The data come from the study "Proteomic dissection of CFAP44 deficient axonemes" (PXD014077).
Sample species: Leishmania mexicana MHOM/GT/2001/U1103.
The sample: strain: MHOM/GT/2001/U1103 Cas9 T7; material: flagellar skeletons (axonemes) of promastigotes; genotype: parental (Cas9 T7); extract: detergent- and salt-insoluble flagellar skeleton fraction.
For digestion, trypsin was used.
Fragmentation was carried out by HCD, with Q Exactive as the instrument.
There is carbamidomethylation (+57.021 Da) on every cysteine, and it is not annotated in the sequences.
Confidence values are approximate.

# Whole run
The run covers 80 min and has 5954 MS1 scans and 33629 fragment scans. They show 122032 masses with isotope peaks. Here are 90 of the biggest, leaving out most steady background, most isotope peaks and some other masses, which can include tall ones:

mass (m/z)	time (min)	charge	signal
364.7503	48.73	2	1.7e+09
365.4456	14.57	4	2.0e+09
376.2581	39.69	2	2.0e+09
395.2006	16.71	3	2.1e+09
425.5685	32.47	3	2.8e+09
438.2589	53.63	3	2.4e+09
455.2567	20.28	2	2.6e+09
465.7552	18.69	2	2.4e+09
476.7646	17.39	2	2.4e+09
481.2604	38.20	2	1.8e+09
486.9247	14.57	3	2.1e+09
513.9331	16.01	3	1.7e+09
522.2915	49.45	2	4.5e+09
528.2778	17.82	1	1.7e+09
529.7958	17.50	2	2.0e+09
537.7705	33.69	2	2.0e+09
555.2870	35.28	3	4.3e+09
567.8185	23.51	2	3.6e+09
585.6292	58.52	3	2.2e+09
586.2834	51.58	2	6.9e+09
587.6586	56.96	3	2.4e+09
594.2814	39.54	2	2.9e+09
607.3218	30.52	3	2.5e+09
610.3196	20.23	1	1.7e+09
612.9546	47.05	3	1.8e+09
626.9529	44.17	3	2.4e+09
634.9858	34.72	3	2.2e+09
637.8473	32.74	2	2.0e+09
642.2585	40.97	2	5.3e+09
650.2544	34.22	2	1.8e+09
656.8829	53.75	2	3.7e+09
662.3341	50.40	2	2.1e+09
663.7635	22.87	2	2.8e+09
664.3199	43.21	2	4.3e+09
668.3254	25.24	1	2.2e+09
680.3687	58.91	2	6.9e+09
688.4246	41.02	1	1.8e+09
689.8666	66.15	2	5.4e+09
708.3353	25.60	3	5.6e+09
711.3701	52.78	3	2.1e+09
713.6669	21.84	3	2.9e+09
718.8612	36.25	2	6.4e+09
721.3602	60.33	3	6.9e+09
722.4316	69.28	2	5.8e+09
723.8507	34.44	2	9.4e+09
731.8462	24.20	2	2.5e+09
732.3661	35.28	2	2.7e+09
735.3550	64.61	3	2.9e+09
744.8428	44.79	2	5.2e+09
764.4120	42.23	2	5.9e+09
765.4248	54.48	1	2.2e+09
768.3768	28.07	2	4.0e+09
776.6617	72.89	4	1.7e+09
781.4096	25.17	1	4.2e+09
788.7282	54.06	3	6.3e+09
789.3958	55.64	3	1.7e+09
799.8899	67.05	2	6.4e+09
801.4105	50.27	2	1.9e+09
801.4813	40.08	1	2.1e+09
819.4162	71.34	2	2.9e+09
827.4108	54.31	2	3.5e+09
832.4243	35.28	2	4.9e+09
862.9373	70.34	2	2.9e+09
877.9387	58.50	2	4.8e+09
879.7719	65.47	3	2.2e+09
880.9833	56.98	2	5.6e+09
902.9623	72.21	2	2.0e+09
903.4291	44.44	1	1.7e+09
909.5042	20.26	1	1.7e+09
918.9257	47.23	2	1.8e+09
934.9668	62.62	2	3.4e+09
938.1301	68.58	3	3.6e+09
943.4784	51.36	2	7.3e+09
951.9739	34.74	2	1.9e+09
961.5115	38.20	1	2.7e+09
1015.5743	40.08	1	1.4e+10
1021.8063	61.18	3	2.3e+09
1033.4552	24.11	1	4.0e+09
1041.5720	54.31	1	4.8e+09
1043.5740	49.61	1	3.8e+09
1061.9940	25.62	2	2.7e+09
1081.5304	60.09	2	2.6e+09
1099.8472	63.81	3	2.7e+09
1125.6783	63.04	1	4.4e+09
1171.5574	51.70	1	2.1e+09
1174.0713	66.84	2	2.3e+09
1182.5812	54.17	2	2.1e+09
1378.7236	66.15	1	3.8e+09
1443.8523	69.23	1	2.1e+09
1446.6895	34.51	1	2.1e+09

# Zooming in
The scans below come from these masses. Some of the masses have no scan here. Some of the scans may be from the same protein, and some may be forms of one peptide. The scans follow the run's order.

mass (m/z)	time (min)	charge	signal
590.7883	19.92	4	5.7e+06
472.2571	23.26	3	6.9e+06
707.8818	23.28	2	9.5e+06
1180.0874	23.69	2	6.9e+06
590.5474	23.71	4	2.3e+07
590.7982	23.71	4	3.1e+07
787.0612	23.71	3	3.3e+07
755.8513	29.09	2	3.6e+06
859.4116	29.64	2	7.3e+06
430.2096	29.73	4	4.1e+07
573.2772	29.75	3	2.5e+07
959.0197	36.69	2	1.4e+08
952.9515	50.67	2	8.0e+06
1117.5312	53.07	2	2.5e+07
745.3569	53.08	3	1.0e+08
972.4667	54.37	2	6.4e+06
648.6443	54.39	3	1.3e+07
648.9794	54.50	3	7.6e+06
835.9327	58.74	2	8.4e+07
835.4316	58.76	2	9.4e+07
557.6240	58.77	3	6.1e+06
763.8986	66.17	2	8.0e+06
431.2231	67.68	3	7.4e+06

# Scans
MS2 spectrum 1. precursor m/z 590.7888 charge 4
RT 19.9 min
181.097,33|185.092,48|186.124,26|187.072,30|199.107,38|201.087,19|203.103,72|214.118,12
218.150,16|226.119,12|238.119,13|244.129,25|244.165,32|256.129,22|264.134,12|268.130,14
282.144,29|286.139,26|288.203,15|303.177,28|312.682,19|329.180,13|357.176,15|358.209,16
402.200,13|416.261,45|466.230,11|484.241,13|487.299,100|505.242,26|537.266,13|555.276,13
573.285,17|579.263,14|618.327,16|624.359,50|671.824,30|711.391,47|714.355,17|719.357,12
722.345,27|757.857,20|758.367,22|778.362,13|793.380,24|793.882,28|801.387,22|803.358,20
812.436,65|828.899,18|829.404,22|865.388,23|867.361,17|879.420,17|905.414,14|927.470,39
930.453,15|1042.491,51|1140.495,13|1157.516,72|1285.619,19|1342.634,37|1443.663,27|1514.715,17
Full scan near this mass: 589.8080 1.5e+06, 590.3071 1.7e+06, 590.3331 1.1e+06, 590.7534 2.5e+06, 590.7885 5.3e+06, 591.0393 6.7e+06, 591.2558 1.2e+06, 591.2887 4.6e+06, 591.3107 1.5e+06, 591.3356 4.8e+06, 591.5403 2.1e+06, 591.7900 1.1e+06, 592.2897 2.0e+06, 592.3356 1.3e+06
Fragment assignments: 303.177: y2 +QR; 416.261: y3 +L; 487.299: y4 +A; 624.359: y5 +H; 312.682: y5²⁺; 711.391: y6 +S; 812.436: y7 +T; 927.470: y8 +D; 1042.491: y9 +D; 1157.516: y10 +D; 579.263: y10²⁺; 1285.619: y11 +K; 1342.634: y12 +G; 671.824: y12²⁺; 722.345: y13²⁺ +T; 1514.715: y14 +A; 757.857: y14²⁺; 793.380: y15²⁺ +A; 828.899: y16²⁺ +A; 879.420: y17²⁺ +T; 203.103: b2 +TT; 1140.495: y10-NH3; 185.092: b2-H2O; 282.144: b3-H2O; 484.241: b5-H2O; 181.097: internal TP-H2O; 186.124: internal GK; 199.107: internal TP; 214.118: internal AAA; 244.129: internal KD; 402.200: internal TGKD; 573.285: internal PTTTTA; 793.882: y15²⁺+i; 829.404: y16²⁺+i
First choice: TTPTTTTAAATGKDDDTSHALQR - very high
Protein: Uncharacterized protein (LMXM_22_1620, E9AVZ4)
Probable co-eluting peptide: DAESCIM(+15.99)NPK (2+), giving 187.072: b2; 244.165: y2; 358.209: y3; 505.242: y4; 618.327: y5; 778.362: y6; 865.388: y7

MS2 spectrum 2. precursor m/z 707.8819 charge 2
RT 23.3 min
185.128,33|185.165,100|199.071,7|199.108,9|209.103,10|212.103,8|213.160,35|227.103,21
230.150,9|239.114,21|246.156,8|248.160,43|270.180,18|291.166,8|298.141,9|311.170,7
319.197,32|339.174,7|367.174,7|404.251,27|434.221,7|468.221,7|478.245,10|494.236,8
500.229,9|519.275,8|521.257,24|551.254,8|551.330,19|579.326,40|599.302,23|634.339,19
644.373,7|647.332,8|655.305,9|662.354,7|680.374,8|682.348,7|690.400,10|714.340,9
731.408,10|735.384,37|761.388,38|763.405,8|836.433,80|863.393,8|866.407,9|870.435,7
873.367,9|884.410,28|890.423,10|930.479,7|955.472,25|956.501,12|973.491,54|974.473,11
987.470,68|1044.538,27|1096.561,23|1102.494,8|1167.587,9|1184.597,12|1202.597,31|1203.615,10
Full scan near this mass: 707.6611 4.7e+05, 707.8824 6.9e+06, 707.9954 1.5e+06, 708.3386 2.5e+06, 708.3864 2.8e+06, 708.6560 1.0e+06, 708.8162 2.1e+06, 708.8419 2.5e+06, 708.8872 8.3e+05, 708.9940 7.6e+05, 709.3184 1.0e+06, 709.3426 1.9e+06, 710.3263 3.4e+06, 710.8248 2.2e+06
Fragment assignments: 248.160: y2 +TK; 319.197: y3 +A; 434.221: y4 +D; 521.257: y5 +S; 634.339: y6 +L; 735.384: y7 +T; 836.433: y8 +T; 973.491: y9 +H; 1044.538: y10 +A; 1202.597: y12 +GT; 213.160: b2 +LV; 270.180: b3 +G; 579.326: b6 +TAH; 680.374: b7 +T; 1096.561: b11; 1167.587: b12 +A; 230.150: y2-H2O; 955.472: y9-H2O; 478.245: y9-H2O²⁺; 1184.597: y12-H2O; 662.354: b7-H2O; 763.405: b8-H2O; 185.165: a2; 551.330: a6; 209.103: internal AH; 239.114: internal HT; 367.174: internal GTAH
First choice: LVGTAHTTLSDATK - very high
Protein: J domain-containing protein (LMXM_36_2110, E9ASY7)

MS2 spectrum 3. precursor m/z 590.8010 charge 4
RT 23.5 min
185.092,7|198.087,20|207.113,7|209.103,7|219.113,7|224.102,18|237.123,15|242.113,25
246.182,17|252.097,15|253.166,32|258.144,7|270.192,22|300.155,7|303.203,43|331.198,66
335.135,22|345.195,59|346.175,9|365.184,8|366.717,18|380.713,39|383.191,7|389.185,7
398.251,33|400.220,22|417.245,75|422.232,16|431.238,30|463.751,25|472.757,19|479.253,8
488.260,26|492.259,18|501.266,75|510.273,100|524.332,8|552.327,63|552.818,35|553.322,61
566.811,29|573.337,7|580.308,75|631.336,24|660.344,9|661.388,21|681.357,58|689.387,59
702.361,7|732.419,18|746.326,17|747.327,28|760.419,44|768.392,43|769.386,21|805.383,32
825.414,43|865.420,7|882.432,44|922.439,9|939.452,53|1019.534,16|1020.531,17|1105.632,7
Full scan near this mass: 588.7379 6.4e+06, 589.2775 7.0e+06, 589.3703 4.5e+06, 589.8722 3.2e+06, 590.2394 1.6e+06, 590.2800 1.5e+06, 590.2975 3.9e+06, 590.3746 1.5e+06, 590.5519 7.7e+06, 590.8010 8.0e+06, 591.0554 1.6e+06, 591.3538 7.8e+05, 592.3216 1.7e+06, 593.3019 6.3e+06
Fragment assignments: 246.182: y2 +VK; 303.203: y3 +G; 417.245: y4 +N; 580.308: y5 +Y; 681.357: y6 +T; 768.392: y7 +S; 825.414: y8 +G; 882.432: y9 +G; 939.452: y10 +G; 270.192: b2 +LR; 398.251: b3 +Q; 552.327: b5 +PG; 689.387: b6 +H; 345.195: b6²⁺; 760.419: b7 +A; 380.713: b7²⁺; 431.238: b8²⁺ +T; 1019.534: b10 +TG; 510.273: b10²⁺; 566.811: b11²⁺ +L; 631.336: b12²⁺ +E; 400.220: y4-NH3; 922.439: y10-NH3; 253.166: b2-NH3; 422.232: b8-H2O²⁺; 472.757: b9-H2O²⁺; 501.266: b10-H2O²⁺; 524.332: a5; 661.388: a6; 209.103: internal HA; 300.155: internal GLE; 335.135: internal YNG; 1020.531: b10+i
First choice: LRQPGHATTGLEGTGGGSTYNGVK picked at isotope +2 - very high
Protein: Uncharacterized protein (LMXM_28_1180, E9AZT7)

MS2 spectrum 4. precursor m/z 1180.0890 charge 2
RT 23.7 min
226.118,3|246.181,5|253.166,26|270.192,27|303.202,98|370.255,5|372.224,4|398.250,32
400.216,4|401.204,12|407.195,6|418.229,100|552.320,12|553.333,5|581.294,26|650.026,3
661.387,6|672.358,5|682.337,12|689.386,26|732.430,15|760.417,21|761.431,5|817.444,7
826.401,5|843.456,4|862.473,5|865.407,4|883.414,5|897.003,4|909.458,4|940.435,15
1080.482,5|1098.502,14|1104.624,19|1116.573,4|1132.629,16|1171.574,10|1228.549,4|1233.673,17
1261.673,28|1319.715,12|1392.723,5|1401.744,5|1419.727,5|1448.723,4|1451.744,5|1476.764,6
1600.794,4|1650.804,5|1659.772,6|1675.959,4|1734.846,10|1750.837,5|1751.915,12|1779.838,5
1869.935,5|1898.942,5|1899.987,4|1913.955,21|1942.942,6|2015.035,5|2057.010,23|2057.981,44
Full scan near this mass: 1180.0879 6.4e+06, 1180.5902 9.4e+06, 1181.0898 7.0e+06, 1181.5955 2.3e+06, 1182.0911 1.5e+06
Fragment assignments: 246.181: y2 +VK; 303.202: y3 +G; 418.229: y4 +N(+0.98); 581.294: y5 +Y; 682.337: y6 +T; 826.401: y8 +GS; 883.414: y9 +G; 940.435: y10 +G; 1098.502: y12 +GT; 270.192: b2 +LR; 398.250: b3 +Q; 552.320: b5 +PG; 689.386: b6 +H; 760.417: b7 +A; 1132.629: b11; 1261.673: b12 +E; 1419.727: b14 +GT; 1476.764: b15 +G; 400.216: y4-H2O; 401.204: y4-NH3; 865.407: y9-H2O; 1080.482: y12-H2O; 253.166: b2-NH3; 672.358: b6-NH3; 843.456: b8-H2O; 1401.744: b14-H2O; 370.255: a3; 661.387: a6; 732.430: a7; 1104.624: a11; 1233.673: a12; 1171.574: p-NH3²⁺; 226.118: internal QP
First choice: LRQPGHATTGLEGTGGGSTYN(+0.98)GVK - very high
Protein: Uncharacterized protein (LMXM_28_1180, E9AZT7)

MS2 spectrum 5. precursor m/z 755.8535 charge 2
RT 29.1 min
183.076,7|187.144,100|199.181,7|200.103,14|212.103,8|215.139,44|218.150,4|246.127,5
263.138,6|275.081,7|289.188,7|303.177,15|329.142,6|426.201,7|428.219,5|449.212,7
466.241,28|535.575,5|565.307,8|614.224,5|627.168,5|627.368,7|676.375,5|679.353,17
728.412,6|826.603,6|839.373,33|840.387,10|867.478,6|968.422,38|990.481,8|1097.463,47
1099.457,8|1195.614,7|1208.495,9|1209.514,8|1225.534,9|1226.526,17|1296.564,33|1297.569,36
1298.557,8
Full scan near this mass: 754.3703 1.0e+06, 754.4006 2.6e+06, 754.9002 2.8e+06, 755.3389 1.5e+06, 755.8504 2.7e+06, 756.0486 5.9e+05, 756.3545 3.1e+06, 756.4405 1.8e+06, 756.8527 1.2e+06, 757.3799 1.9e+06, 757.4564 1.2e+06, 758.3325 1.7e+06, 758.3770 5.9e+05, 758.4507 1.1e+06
Fragment assignments: 303.177: y2 +QR; 466.241: y3 +Y; 565.307: y4 +V; 679.353: y5 +N; 839.373: y6 +C; 968.422: y7 +E; 1097.463: y8 +E; 1225.534: y9 +Q; 1296.564: y10 +A; 215.139: b2 +TL; 449.212: y3-NH3; 1208.495: y9-NH3; 187.144: a2; 200.103: internal AQ; 263.138: internal VY; 275.081: internal CN; 1297.569: y10+i
First choice: TLAQEECNVYQR - very high
Protein: Ankyrin repeat protein (LMXM_34_2040, E9B682)

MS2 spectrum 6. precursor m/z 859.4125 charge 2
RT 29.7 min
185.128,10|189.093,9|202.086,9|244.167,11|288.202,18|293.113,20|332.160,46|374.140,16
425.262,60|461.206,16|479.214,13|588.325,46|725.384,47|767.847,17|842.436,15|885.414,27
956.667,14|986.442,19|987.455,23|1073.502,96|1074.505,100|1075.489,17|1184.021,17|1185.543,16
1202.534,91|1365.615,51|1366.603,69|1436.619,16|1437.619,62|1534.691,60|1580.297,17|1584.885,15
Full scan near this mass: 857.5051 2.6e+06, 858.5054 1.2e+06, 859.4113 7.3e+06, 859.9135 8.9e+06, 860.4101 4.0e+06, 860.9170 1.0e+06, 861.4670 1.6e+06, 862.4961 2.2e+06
Fragment assignments: 288.202: y2 +LR; 425.262: y3 +H; 588.325: y4 +Y; 725.384: y5 +H; 885.414: y6 +C; 1073.502: y8 +ST; 1202.534: y9 +E; 185.128: b2 +LA; 293.113: internal YE; 332.160: internal PAY; 461.206: internal PAYE; 1074.505: y8+i
First choice: LAPAYESTCHYHLR - very high
Protein: Uncharacterized protein (LMXM_28_1180, E9AZT7)

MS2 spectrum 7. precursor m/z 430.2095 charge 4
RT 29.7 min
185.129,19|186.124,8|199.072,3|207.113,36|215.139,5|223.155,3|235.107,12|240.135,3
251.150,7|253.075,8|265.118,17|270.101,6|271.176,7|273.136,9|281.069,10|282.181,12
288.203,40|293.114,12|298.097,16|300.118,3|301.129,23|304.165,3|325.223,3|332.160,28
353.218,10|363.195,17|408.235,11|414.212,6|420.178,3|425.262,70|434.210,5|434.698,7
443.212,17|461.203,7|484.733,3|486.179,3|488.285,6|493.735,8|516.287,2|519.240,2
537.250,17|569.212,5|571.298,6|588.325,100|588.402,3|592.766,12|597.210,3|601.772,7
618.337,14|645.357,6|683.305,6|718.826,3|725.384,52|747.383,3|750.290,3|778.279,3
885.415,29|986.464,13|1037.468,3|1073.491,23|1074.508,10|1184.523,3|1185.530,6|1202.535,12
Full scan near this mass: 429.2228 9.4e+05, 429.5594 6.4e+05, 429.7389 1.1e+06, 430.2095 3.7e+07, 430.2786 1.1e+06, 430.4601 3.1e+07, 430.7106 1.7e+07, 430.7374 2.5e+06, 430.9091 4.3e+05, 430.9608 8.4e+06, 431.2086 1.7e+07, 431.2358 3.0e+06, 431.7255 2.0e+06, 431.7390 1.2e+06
Same neutral mass as scan 6, at another charge and at about the same time. Shared peaks include scan 6's b2, y2, y3, y4, y5, y6, y8 and y9.
Fragment assignments: 288.203: y2 +LR; 425.262: y3 +H; 588.325: y4 +Y; 725.384: y5 +H; 363.195: y5²⁺; 885.415: y6 +C; 443.212: y6²⁺; 986.464: y7 +T; 493.735: y7²⁺; 1073.491: y8 +S; 537.250: y8²⁺; 1202.535: y9 +E; 601.772: y9²⁺; 683.305: y10²⁺ +Y; 718.826: y11²⁺ +A; 185.129: b2 +LA; 282.181: b3 +P; 353.218: b4 +A; 516.287: b5 +Y; 271.176: y2-NH3; 408.235: y3-NH3; 571.298: y4-NH3; 434.698: y6-NH3²⁺; 484.733: y7-H2O²⁺; 1184.523: y9-H2O; 592.766: y9-H2O²⁺; 325.223: a4; 488.285: a5; 207.113: internal AY-CO; 223.155: internal HL-CO; 235.107: internal AY; 240.135: internal APA; 251.150: internal HL; 265.118: internal YE-CO; 270.101: internal CH-CO; 273.136: internal HY-CO; 293.114: internal YE; 298.097: internal CH; 301.129: internal HY; 332.160: internal PAY; 414.212: internal YHL; 461.203: internal PAYE; 486.179: internal STCH
First choice: LAPAYESTCHYHLR - very high
Protein: Uncharacterized protein (LMXM_28_1180, E9AZT7)

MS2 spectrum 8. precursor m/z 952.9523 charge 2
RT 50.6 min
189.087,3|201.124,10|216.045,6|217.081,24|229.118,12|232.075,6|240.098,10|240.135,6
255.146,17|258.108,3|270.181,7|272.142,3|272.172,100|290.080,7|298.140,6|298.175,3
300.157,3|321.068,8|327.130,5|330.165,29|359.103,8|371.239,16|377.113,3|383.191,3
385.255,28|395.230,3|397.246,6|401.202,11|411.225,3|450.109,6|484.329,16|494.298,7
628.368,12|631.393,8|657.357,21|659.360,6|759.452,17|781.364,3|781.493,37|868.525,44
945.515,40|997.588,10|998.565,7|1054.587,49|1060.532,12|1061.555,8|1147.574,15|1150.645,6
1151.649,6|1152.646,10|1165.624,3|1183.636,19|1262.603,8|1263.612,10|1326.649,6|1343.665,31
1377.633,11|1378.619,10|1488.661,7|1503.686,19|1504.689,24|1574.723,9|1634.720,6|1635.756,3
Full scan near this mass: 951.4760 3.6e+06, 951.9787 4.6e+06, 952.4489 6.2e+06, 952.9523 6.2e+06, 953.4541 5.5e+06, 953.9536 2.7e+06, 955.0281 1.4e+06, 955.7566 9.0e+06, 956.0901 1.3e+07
Fragment assignments: 272.172: y2 +PR; 385.255: y3 +I; 484.329: y4 +V; 781.493: y7 +PSL; 868.525: y8 +S; 1054.587: y10 +GE; 1183.636: y11 +E; 1343.665: y12 +C; 1503.686: y13 +C; 1574.723: y14 +A; 217.081: b2 +TD; 330.165: b3 +L; 401.202: b4 +A; 255.146: y2-NH3; 1165.624: y11-H2O; 383.191: b4-H2O; 189.087: a2; 201.124: internal SL; 229.118: internal DL; 232.075: internal AC; 290.080: internal CE; 298.175: internal PSL; 300.157: internal DLA; 321.068: internal CC; 397.246: internal PSLV; 450.109: internal CCE; 1504.689: y13+i
First choice: TDLACCEGESPSLVIPR picked at isotope +1 - very high
Protein: Uncharacterized protein (LMXM_22_1620, E9AVZ4)

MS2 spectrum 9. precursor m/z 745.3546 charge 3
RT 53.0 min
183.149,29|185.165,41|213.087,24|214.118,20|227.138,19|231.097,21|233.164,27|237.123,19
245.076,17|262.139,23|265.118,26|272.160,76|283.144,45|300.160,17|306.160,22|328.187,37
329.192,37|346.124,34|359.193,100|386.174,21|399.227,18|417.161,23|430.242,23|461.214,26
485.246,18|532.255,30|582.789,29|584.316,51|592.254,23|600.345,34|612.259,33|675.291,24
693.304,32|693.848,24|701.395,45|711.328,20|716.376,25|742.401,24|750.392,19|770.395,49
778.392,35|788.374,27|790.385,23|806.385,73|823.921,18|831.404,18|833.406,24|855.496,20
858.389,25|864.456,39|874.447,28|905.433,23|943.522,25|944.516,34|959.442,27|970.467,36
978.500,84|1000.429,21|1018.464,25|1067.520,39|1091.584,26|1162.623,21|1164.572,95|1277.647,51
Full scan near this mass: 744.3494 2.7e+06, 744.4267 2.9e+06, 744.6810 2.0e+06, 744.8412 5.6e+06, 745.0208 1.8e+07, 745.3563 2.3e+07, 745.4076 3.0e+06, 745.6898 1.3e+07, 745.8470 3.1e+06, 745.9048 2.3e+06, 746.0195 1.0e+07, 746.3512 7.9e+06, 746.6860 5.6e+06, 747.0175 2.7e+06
Fragment assignments: 262.139: y2 +DK; 359.193: y3 +P; 833.406: y7; 970.467: y8 +H; 1067.520: y9 +P; 1164.572: y10 +P; 582.789: y10²⁺; 272.160: b3 +TGL; 346.124: internal TED; 417.161: internal TEDA; 461.214: internal PPHE; 592.254: internal PPHEM; 693.304: internal PPHEMT
First choice: TGLFYTEDAAPPHEMTLPDK picked at isotope +1 - high
Protein: Uncharacterized protein (LMXM_28_1180, E9AZT7)

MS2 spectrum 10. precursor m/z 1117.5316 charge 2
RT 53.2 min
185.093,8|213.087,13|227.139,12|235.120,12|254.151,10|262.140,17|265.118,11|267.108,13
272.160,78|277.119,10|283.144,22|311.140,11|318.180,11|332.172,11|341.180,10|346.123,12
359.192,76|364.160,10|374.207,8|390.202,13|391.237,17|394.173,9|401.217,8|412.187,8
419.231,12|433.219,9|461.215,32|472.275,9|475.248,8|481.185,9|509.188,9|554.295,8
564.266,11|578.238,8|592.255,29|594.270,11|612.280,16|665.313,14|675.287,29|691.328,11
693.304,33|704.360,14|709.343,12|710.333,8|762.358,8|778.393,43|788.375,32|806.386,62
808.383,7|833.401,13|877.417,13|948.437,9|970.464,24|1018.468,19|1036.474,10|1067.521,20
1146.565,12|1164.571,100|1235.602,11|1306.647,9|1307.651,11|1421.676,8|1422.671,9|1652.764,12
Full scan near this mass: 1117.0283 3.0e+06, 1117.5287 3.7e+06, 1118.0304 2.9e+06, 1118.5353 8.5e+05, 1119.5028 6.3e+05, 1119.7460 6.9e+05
Fragment assignments: 262.140: y2 +DK; 359.192: y3 +P; 472.275: y4 +L; 704.360: y6 +MT; 833.401: y7 +E; 970.464: y8 +H; 1067.521: y9 +P; 1164.571: y10 +P; 1235.602: y11 +A; 1306.647: y12 +A; 1421.676: y13 +D; 272.160: b3 +TGL; 419.231: b4 +F; 341.180: y3-H2O; 1146.565: y10-H2O; 254.151: b3-H2O; 401.217: b4-H2O; 391.237: a4; 318.180: internal GLF; 332.172: internal PPH; 346.123: internal TED; 364.160: internal PHE; 394.173: internal FYT-H2O; 412.187: internal FYT; 461.215: internal PPHE; 509.188: internal YTED; 592.255: internal PPHEM; 693.304: internal PPHEMT; 1307.651: y12+i; 1422.671: y13+i
First choice: TGLFYTEDAAPPHEMTLPDK picked at isotope +1 - very high
Protein: Uncharacterized protein (LMXM_28_1180, E9AZT7)

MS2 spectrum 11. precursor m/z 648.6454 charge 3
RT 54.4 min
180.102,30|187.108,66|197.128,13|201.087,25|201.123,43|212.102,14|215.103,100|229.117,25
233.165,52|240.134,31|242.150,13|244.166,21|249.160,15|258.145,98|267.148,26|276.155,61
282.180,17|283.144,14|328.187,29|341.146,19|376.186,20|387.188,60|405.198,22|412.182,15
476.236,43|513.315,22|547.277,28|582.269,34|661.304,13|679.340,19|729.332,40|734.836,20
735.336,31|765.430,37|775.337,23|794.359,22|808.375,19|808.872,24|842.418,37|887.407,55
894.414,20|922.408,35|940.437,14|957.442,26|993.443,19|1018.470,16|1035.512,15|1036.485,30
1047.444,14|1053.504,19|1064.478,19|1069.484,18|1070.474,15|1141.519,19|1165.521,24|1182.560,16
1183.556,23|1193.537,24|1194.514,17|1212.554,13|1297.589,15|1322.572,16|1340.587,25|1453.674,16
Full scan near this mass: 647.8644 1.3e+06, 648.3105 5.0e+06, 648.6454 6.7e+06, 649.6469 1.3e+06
Fragment assignments: 276.155: y2 +EK; 405.198: y3 +E; 476.236: y4 +A; 547.277: y5 +A; 887.407: y8 +PNE; 661.304: y11²⁺ +YRD; 734.836: y12²⁺ +F; 808.375: y13²⁺ +F; 215.103: b2 +VD; 328.187: b3 +L; 258.145: y2-H2O; 387.188: y3-H2O; 1141.519: y10-NH3; 187.108: a2; 341.146: internal PNE; 376.186: internal DLF; 412.182: internal PNEA; 582.269: internal FYRD; 735.336: y12²⁺+i; 808.872: y13²⁺+i
First choice: VDLFFYRDPNEAAEEK picked at isotope +1 - very high
Protein: Small ribosomal subunit protein uS2 (LMXM_36_5120, E9ATU6)

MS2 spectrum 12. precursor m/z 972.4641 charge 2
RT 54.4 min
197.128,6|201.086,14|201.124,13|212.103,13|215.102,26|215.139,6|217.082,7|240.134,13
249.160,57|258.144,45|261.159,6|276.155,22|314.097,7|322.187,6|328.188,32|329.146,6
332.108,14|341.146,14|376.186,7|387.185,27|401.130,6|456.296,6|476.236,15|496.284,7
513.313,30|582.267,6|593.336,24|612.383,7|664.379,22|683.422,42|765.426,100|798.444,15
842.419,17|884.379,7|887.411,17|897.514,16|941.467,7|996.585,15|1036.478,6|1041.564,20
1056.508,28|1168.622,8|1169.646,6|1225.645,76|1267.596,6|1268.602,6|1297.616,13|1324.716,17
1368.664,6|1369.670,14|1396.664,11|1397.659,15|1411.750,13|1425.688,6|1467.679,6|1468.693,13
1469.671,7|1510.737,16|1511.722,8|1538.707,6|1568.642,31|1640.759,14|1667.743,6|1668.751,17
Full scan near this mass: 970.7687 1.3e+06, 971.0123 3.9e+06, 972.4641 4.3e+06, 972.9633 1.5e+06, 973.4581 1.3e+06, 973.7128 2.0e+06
Fragment assignments: 276.155: y2 +EK; 476.236: y4 +AE; 887.411: y8; 1468.693: y12; 215.102: b2 +VD; 328.188: b3 +L; 1056.508: b8; 1267.596: b10 +PN; 1396.664: b11 +E; 1467.679: b12 +A; 1538.707: b13 +A; 1667.743: b14 +E; 258.144: y2-H2O; 387.185: y3-H2O; 1510.737: a13; 341.146: internal PNE; 376.186: internal DLF; 582.267: internal FYRD; 1268.602: b10+i; 1397.659: b11+i; 1668.751: b14+i
First choice: VDLFFYRDPNEAAEEK picked at isotope +1 - very high
Protein: Small ribosomal subunit protein uS2 (LMXM_36_5120, E9ATU6)

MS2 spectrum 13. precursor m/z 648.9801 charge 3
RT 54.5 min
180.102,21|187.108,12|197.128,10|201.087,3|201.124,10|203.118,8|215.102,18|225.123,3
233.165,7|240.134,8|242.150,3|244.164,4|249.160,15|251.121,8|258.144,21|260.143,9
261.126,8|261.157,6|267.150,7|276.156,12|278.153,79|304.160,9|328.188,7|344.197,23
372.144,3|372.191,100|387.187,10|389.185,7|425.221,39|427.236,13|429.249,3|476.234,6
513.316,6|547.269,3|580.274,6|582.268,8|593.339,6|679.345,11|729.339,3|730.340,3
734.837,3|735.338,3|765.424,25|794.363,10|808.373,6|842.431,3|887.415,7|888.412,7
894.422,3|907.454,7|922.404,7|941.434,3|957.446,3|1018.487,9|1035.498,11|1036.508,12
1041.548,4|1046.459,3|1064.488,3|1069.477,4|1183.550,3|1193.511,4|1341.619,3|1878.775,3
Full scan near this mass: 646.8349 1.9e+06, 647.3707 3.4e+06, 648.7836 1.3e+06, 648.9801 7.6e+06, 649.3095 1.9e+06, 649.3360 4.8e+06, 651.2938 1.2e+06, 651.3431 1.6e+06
Fragment assignments: 276.156: y2 +EK; 476.234: y4 +AE; 547.269: y5 +A; 887.415: y8 +PNE; 734.837: y12²⁺; 808.373: y13²⁺ +F; 215.102: b2 +VD; 328.188: b3 +L; 258.144: y2-H2O; 387.187: y3-H2O; 187.108: a2; 735.338: y12²⁺+i; 888.412: y8+i
First choice: VDLFFYRDPNEAAEEK picked at isotope +2 - high
Protein: Small ribosomal subunit protein uS2 (LMXM_36_5120, E9ATU6)

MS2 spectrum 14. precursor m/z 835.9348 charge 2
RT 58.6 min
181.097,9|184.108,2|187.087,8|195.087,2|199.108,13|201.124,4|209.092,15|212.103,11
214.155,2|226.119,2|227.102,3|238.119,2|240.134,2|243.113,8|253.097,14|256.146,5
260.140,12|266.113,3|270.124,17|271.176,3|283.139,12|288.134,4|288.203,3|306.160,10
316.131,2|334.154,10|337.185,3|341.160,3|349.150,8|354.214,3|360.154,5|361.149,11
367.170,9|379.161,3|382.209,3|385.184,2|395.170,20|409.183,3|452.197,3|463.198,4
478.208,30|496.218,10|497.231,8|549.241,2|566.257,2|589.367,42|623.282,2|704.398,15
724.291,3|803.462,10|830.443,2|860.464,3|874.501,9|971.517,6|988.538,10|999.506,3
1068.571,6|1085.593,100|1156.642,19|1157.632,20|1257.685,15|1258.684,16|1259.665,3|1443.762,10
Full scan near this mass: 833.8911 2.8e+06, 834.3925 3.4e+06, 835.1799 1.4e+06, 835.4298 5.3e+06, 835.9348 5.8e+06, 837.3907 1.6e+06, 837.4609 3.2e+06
Fragment assignments: 288.203: y2 +LR; 589.367: y5 +STL; 704.398: y6 +D; 803.462: y7 +V; 874.501: y8 +A; 988.538: y9 +N; 1085.593: y10 +P; 1156.642: y11 +A; 1257.685: y12 +T; 1443.762: y13 +W; 227.102: b2 +EP; 271.176: y2-NH3; 971.517: y9-NH3; 1068.571: y10-NH3; 209.092: b2-H2O; 395.170: b3-H2O; 496.218: b4-H2O; 199.108: a2; 385.184: a3; 184.108: internal PN-CO; 212.103: internal PN; 260.140: internal WT-CO; 270.124: internal WT-H2O; 283.139: internal APN; 288.134: internal WT; 382.209: internal PNAV; 1258.684: y12+i
First choice: EPWTAPNAVDSTLLR picked at isotope +1 - very high
Protein: Uncharacterized protein (LMXM_28_1180, E9AZT7)

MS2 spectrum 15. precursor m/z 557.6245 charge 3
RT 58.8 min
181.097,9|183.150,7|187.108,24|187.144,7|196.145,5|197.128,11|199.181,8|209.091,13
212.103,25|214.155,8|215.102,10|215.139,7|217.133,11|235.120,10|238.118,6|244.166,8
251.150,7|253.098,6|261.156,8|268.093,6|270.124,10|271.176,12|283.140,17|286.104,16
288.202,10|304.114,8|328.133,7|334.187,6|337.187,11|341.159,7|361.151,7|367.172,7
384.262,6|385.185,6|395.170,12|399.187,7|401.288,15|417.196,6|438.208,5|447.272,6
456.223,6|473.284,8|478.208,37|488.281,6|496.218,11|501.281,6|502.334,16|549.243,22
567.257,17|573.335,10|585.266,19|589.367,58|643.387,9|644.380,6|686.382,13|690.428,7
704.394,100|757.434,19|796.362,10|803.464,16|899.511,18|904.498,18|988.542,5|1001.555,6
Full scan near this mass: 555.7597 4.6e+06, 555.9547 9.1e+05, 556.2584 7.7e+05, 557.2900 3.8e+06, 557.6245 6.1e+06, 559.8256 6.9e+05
Fragment assignments: 288.202: y2 +LR; 401.288: y3 +L; 502.334: y4 +T; 589.367: y5 +S; 704.394: y6 +D; 803.464: y7 +V; 988.542: y9 +NA; 585.266: b5; 796.362: b7 +PN; 271.176: y2-NH3; 384.262: y3-NH3; 686.382: y6-H2O; 209.091: b2-H2O; 395.170: b3-H2O; 496.218: b4-H2O; 567.257: b5-H2O; 385.185: a3; 187.108: internal VD-CO; 187.144: internal TL-CO; 197.128: internal TL-H2O; 212.103: internal PN; 215.102: internal VD; 215.139: internal TL; 283.140: internal APN; 286.104: internal DST-H2O; 304.114: internal DST; 417.196: internal DSTL; 456.223: internal PWTA
First choice: EPWTAPNAVDSTLLR picked at isotope +1 - very high
Protein: Uncharacterized protein (LMXM_28_1180, E9AZT7)

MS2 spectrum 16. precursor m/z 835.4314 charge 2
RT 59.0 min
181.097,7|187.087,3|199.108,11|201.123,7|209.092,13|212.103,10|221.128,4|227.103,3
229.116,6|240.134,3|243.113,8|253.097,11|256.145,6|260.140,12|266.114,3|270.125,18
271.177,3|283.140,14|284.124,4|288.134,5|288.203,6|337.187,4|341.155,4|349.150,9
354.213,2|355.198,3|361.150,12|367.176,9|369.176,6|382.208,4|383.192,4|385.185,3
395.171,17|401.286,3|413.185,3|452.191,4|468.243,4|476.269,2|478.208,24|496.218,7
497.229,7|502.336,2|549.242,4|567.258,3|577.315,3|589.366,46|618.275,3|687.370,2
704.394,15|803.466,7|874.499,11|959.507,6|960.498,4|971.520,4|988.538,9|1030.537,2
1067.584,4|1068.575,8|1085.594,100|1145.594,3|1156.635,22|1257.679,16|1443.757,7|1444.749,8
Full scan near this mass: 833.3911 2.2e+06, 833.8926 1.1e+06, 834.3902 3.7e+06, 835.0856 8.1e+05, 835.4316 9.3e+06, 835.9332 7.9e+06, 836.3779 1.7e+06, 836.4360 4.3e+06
Fragment assignments: 288.203: y2 +LR; 401.286: y3 +L; 502.336: y4 +T; 589.366: y5 +S; 704.394: y6 +D; 803.466: y7 +V; 874.499: y8 +A; 988.538: y9 +N; 1085.594: y10 +P; 1156.635: y11 +A; 1257.679: y12 +T; 1443.757: y13 +W; 227.103: b2 +EP; 413.185: b3 +W; 271.177: y2-NH3; 687.370: y6-NH3; 971.520: y9-NH3; 1067.584: y10-H2O; 1068.575: y10-NH3; 209.092: b2-H2O; 395.171: b3-H2O; 496.218: b4-H2O; 567.258: b5-H2O; 199.108: a2; 385.185: a3; 212.103: internal PN; 260.140: internal WT-CO; 270.125: internal WT-H2O; 283.140: internal APN; 288.134: internal WT; 382.208: internal PNAV; 1444.749: y13+i
First choice: EPWTAPNAVDSTLLR - very high
Protein: Uncharacterized protein (LMXM_28_1180, E9AZT7)

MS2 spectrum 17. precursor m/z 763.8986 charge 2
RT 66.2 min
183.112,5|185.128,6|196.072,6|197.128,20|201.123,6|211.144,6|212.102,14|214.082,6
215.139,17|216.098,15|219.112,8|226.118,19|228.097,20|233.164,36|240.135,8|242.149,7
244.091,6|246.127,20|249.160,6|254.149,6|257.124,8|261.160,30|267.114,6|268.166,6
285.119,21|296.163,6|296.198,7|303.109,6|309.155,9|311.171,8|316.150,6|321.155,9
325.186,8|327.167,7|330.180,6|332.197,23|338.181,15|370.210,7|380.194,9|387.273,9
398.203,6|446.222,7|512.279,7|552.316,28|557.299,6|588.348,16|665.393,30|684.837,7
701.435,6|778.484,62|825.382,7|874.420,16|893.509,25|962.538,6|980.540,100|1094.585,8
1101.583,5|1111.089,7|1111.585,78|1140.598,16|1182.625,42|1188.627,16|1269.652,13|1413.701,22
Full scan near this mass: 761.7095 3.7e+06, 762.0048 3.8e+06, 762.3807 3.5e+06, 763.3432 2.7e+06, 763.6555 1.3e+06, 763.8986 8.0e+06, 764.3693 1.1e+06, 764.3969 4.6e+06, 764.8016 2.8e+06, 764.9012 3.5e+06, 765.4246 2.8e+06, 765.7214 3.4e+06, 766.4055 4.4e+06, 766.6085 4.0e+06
Fragment assignments: 338.181: y2 +YR; 552.316: y4 +TI; 665.393: y5 +L; 778.484: y6 +I; 893.509: y7 +D; 980.540: y8 +S; 1111.585: y9 +M; 1182.625: y10 +A; 1269.652: y11 +S; 1413.701: y13 +GS; 321.155: y2-NH3; 962.538: y8-H2O; 240.135: b3-H2O; 327.167: b4-H2O; 398.203: b5-H2O; 197.128: internal LT-H2O; 215.139: internal LT; 316.150: internal SDI
First choice: LGSSAMSDILTIYR - very high
Protein: Uncharacterized protein (LMXM_03_0070, E9AJP2)

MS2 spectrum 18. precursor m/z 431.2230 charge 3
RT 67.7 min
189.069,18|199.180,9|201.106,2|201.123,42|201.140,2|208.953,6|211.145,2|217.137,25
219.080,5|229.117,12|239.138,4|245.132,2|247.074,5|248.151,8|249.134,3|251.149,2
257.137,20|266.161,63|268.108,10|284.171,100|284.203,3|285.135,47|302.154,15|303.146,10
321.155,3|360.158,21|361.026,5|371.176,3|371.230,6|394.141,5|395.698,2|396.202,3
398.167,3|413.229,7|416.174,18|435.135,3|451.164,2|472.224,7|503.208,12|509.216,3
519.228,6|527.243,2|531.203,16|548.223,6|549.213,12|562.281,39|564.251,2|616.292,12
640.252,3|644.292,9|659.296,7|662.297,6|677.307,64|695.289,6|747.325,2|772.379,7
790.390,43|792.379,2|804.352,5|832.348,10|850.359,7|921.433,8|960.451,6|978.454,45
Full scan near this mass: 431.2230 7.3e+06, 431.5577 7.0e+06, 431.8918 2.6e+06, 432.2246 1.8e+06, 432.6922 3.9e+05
Fragment assignments: nothing assigned
First choice: unassigned

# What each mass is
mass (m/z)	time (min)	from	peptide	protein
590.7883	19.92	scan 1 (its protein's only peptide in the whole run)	TTPTTTTAAATGKDDDTSHALQR	Uncharacterized protein (E9AVZ4) (rests on one peptide)
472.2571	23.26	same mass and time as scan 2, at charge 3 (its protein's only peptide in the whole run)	LVGTAHTTLSDATK	J domain-containing protein (E9ASY7) (rests on one peptide)
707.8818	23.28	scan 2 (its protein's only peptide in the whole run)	LVGTAHTTLSDATK	J domain-containing protein (E9ASY7) (rests on one peptide)
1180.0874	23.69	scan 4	LRQPGHATTGLEGTGGGSTYN(+0.98)GVK	Uncharacterized protein (E9AZT7)
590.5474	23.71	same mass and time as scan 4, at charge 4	LRQPGHATTGLEGTGGGSTYN(+0.98)GVK	Uncharacterized protein (E9AZT7)
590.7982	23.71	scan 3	LRQPGHATTGLEGTGGGSTYNGVK picked at isotope +2	Uncharacterized protein (E9AZT7)
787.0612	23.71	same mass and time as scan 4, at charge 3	LRQPGHATTGLEGTGGGSTYN(+0.98)GVK	Uncharacterized protein (E9AZT7)
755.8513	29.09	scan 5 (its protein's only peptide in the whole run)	TLAQEECNVYQR	Ankyrin repeat protein (E9B682) (rests on one peptide)
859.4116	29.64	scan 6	LAPAYESTCHYHLR	Uncharacterized protein (E9AZT7)
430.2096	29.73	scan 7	LAPAYESTCHYHLR	Uncharacterized protein (E9AZT7)
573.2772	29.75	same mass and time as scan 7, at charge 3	LAPAYESTCHYHLR	Uncharacterized protein (E9AZT7)
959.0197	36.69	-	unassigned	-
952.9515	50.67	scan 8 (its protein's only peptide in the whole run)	TDLACCEGESPSLVIPR picked at isotope +1	Uncharacterized protein (E9AVZ4) (rests on one peptide)
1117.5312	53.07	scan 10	TGLFYTEDAAPPHEMTLPDK picked at isotope +1	Uncharacterized protein (E9AZT7)
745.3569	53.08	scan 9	TGLFYTEDAAPPHEMTLPDK picked at isotope +1	Uncharacterized protein (E9AZT7)
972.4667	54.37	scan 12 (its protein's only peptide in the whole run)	VDLFFYRDPNEAAEEK picked at isotope +1	Small ribosomal subunit protein uS2 (E9ATU6) (rests on one peptide)
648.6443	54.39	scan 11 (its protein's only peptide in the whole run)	VDLFFYRDPNEAAEEK picked at isotope +1	Small ribosomal subunit protein uS2 (E9ATU6) (rests on one peptide)
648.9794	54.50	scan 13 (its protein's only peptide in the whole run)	VDLFFYRDPNEAAEEK picked at isotope +2	Small ribosomal subunit protein uS2 (E9ATU6) (rests on one peptide)
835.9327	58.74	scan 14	EPWTAPNAVDSTLLR picked at isotope +1	Uncharacterized protein (E9AZT7)
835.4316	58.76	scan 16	EPWTAPNAVDSTLLR	Uncharacterized protein (E9AZT7)
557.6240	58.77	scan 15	EPWTAPNAVDSTLLR picked at isotope +1	Uncharacterized protein (E9AZT7)
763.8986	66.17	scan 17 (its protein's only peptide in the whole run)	LGSSAMSDILTIYR	Uncharacterized protein (E9AJP2) (rests on one peptide)
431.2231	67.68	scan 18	unassigned	-

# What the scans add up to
- Scans 1 and 8: 2 peptides of Uncharacterized protein (LMXM_22_1620, E9AVZ4). These scans cover residues 1314-1336 and 2225-2241 of its 2799 residues.
- Scans 3, 4, 6, 7, 9, 10, 14, 15 and 16: 4 peptides of Uncharacterized protein (LMXM_28_1180, E9AZT7). These scans cover residues 144-216 of its 226 residues.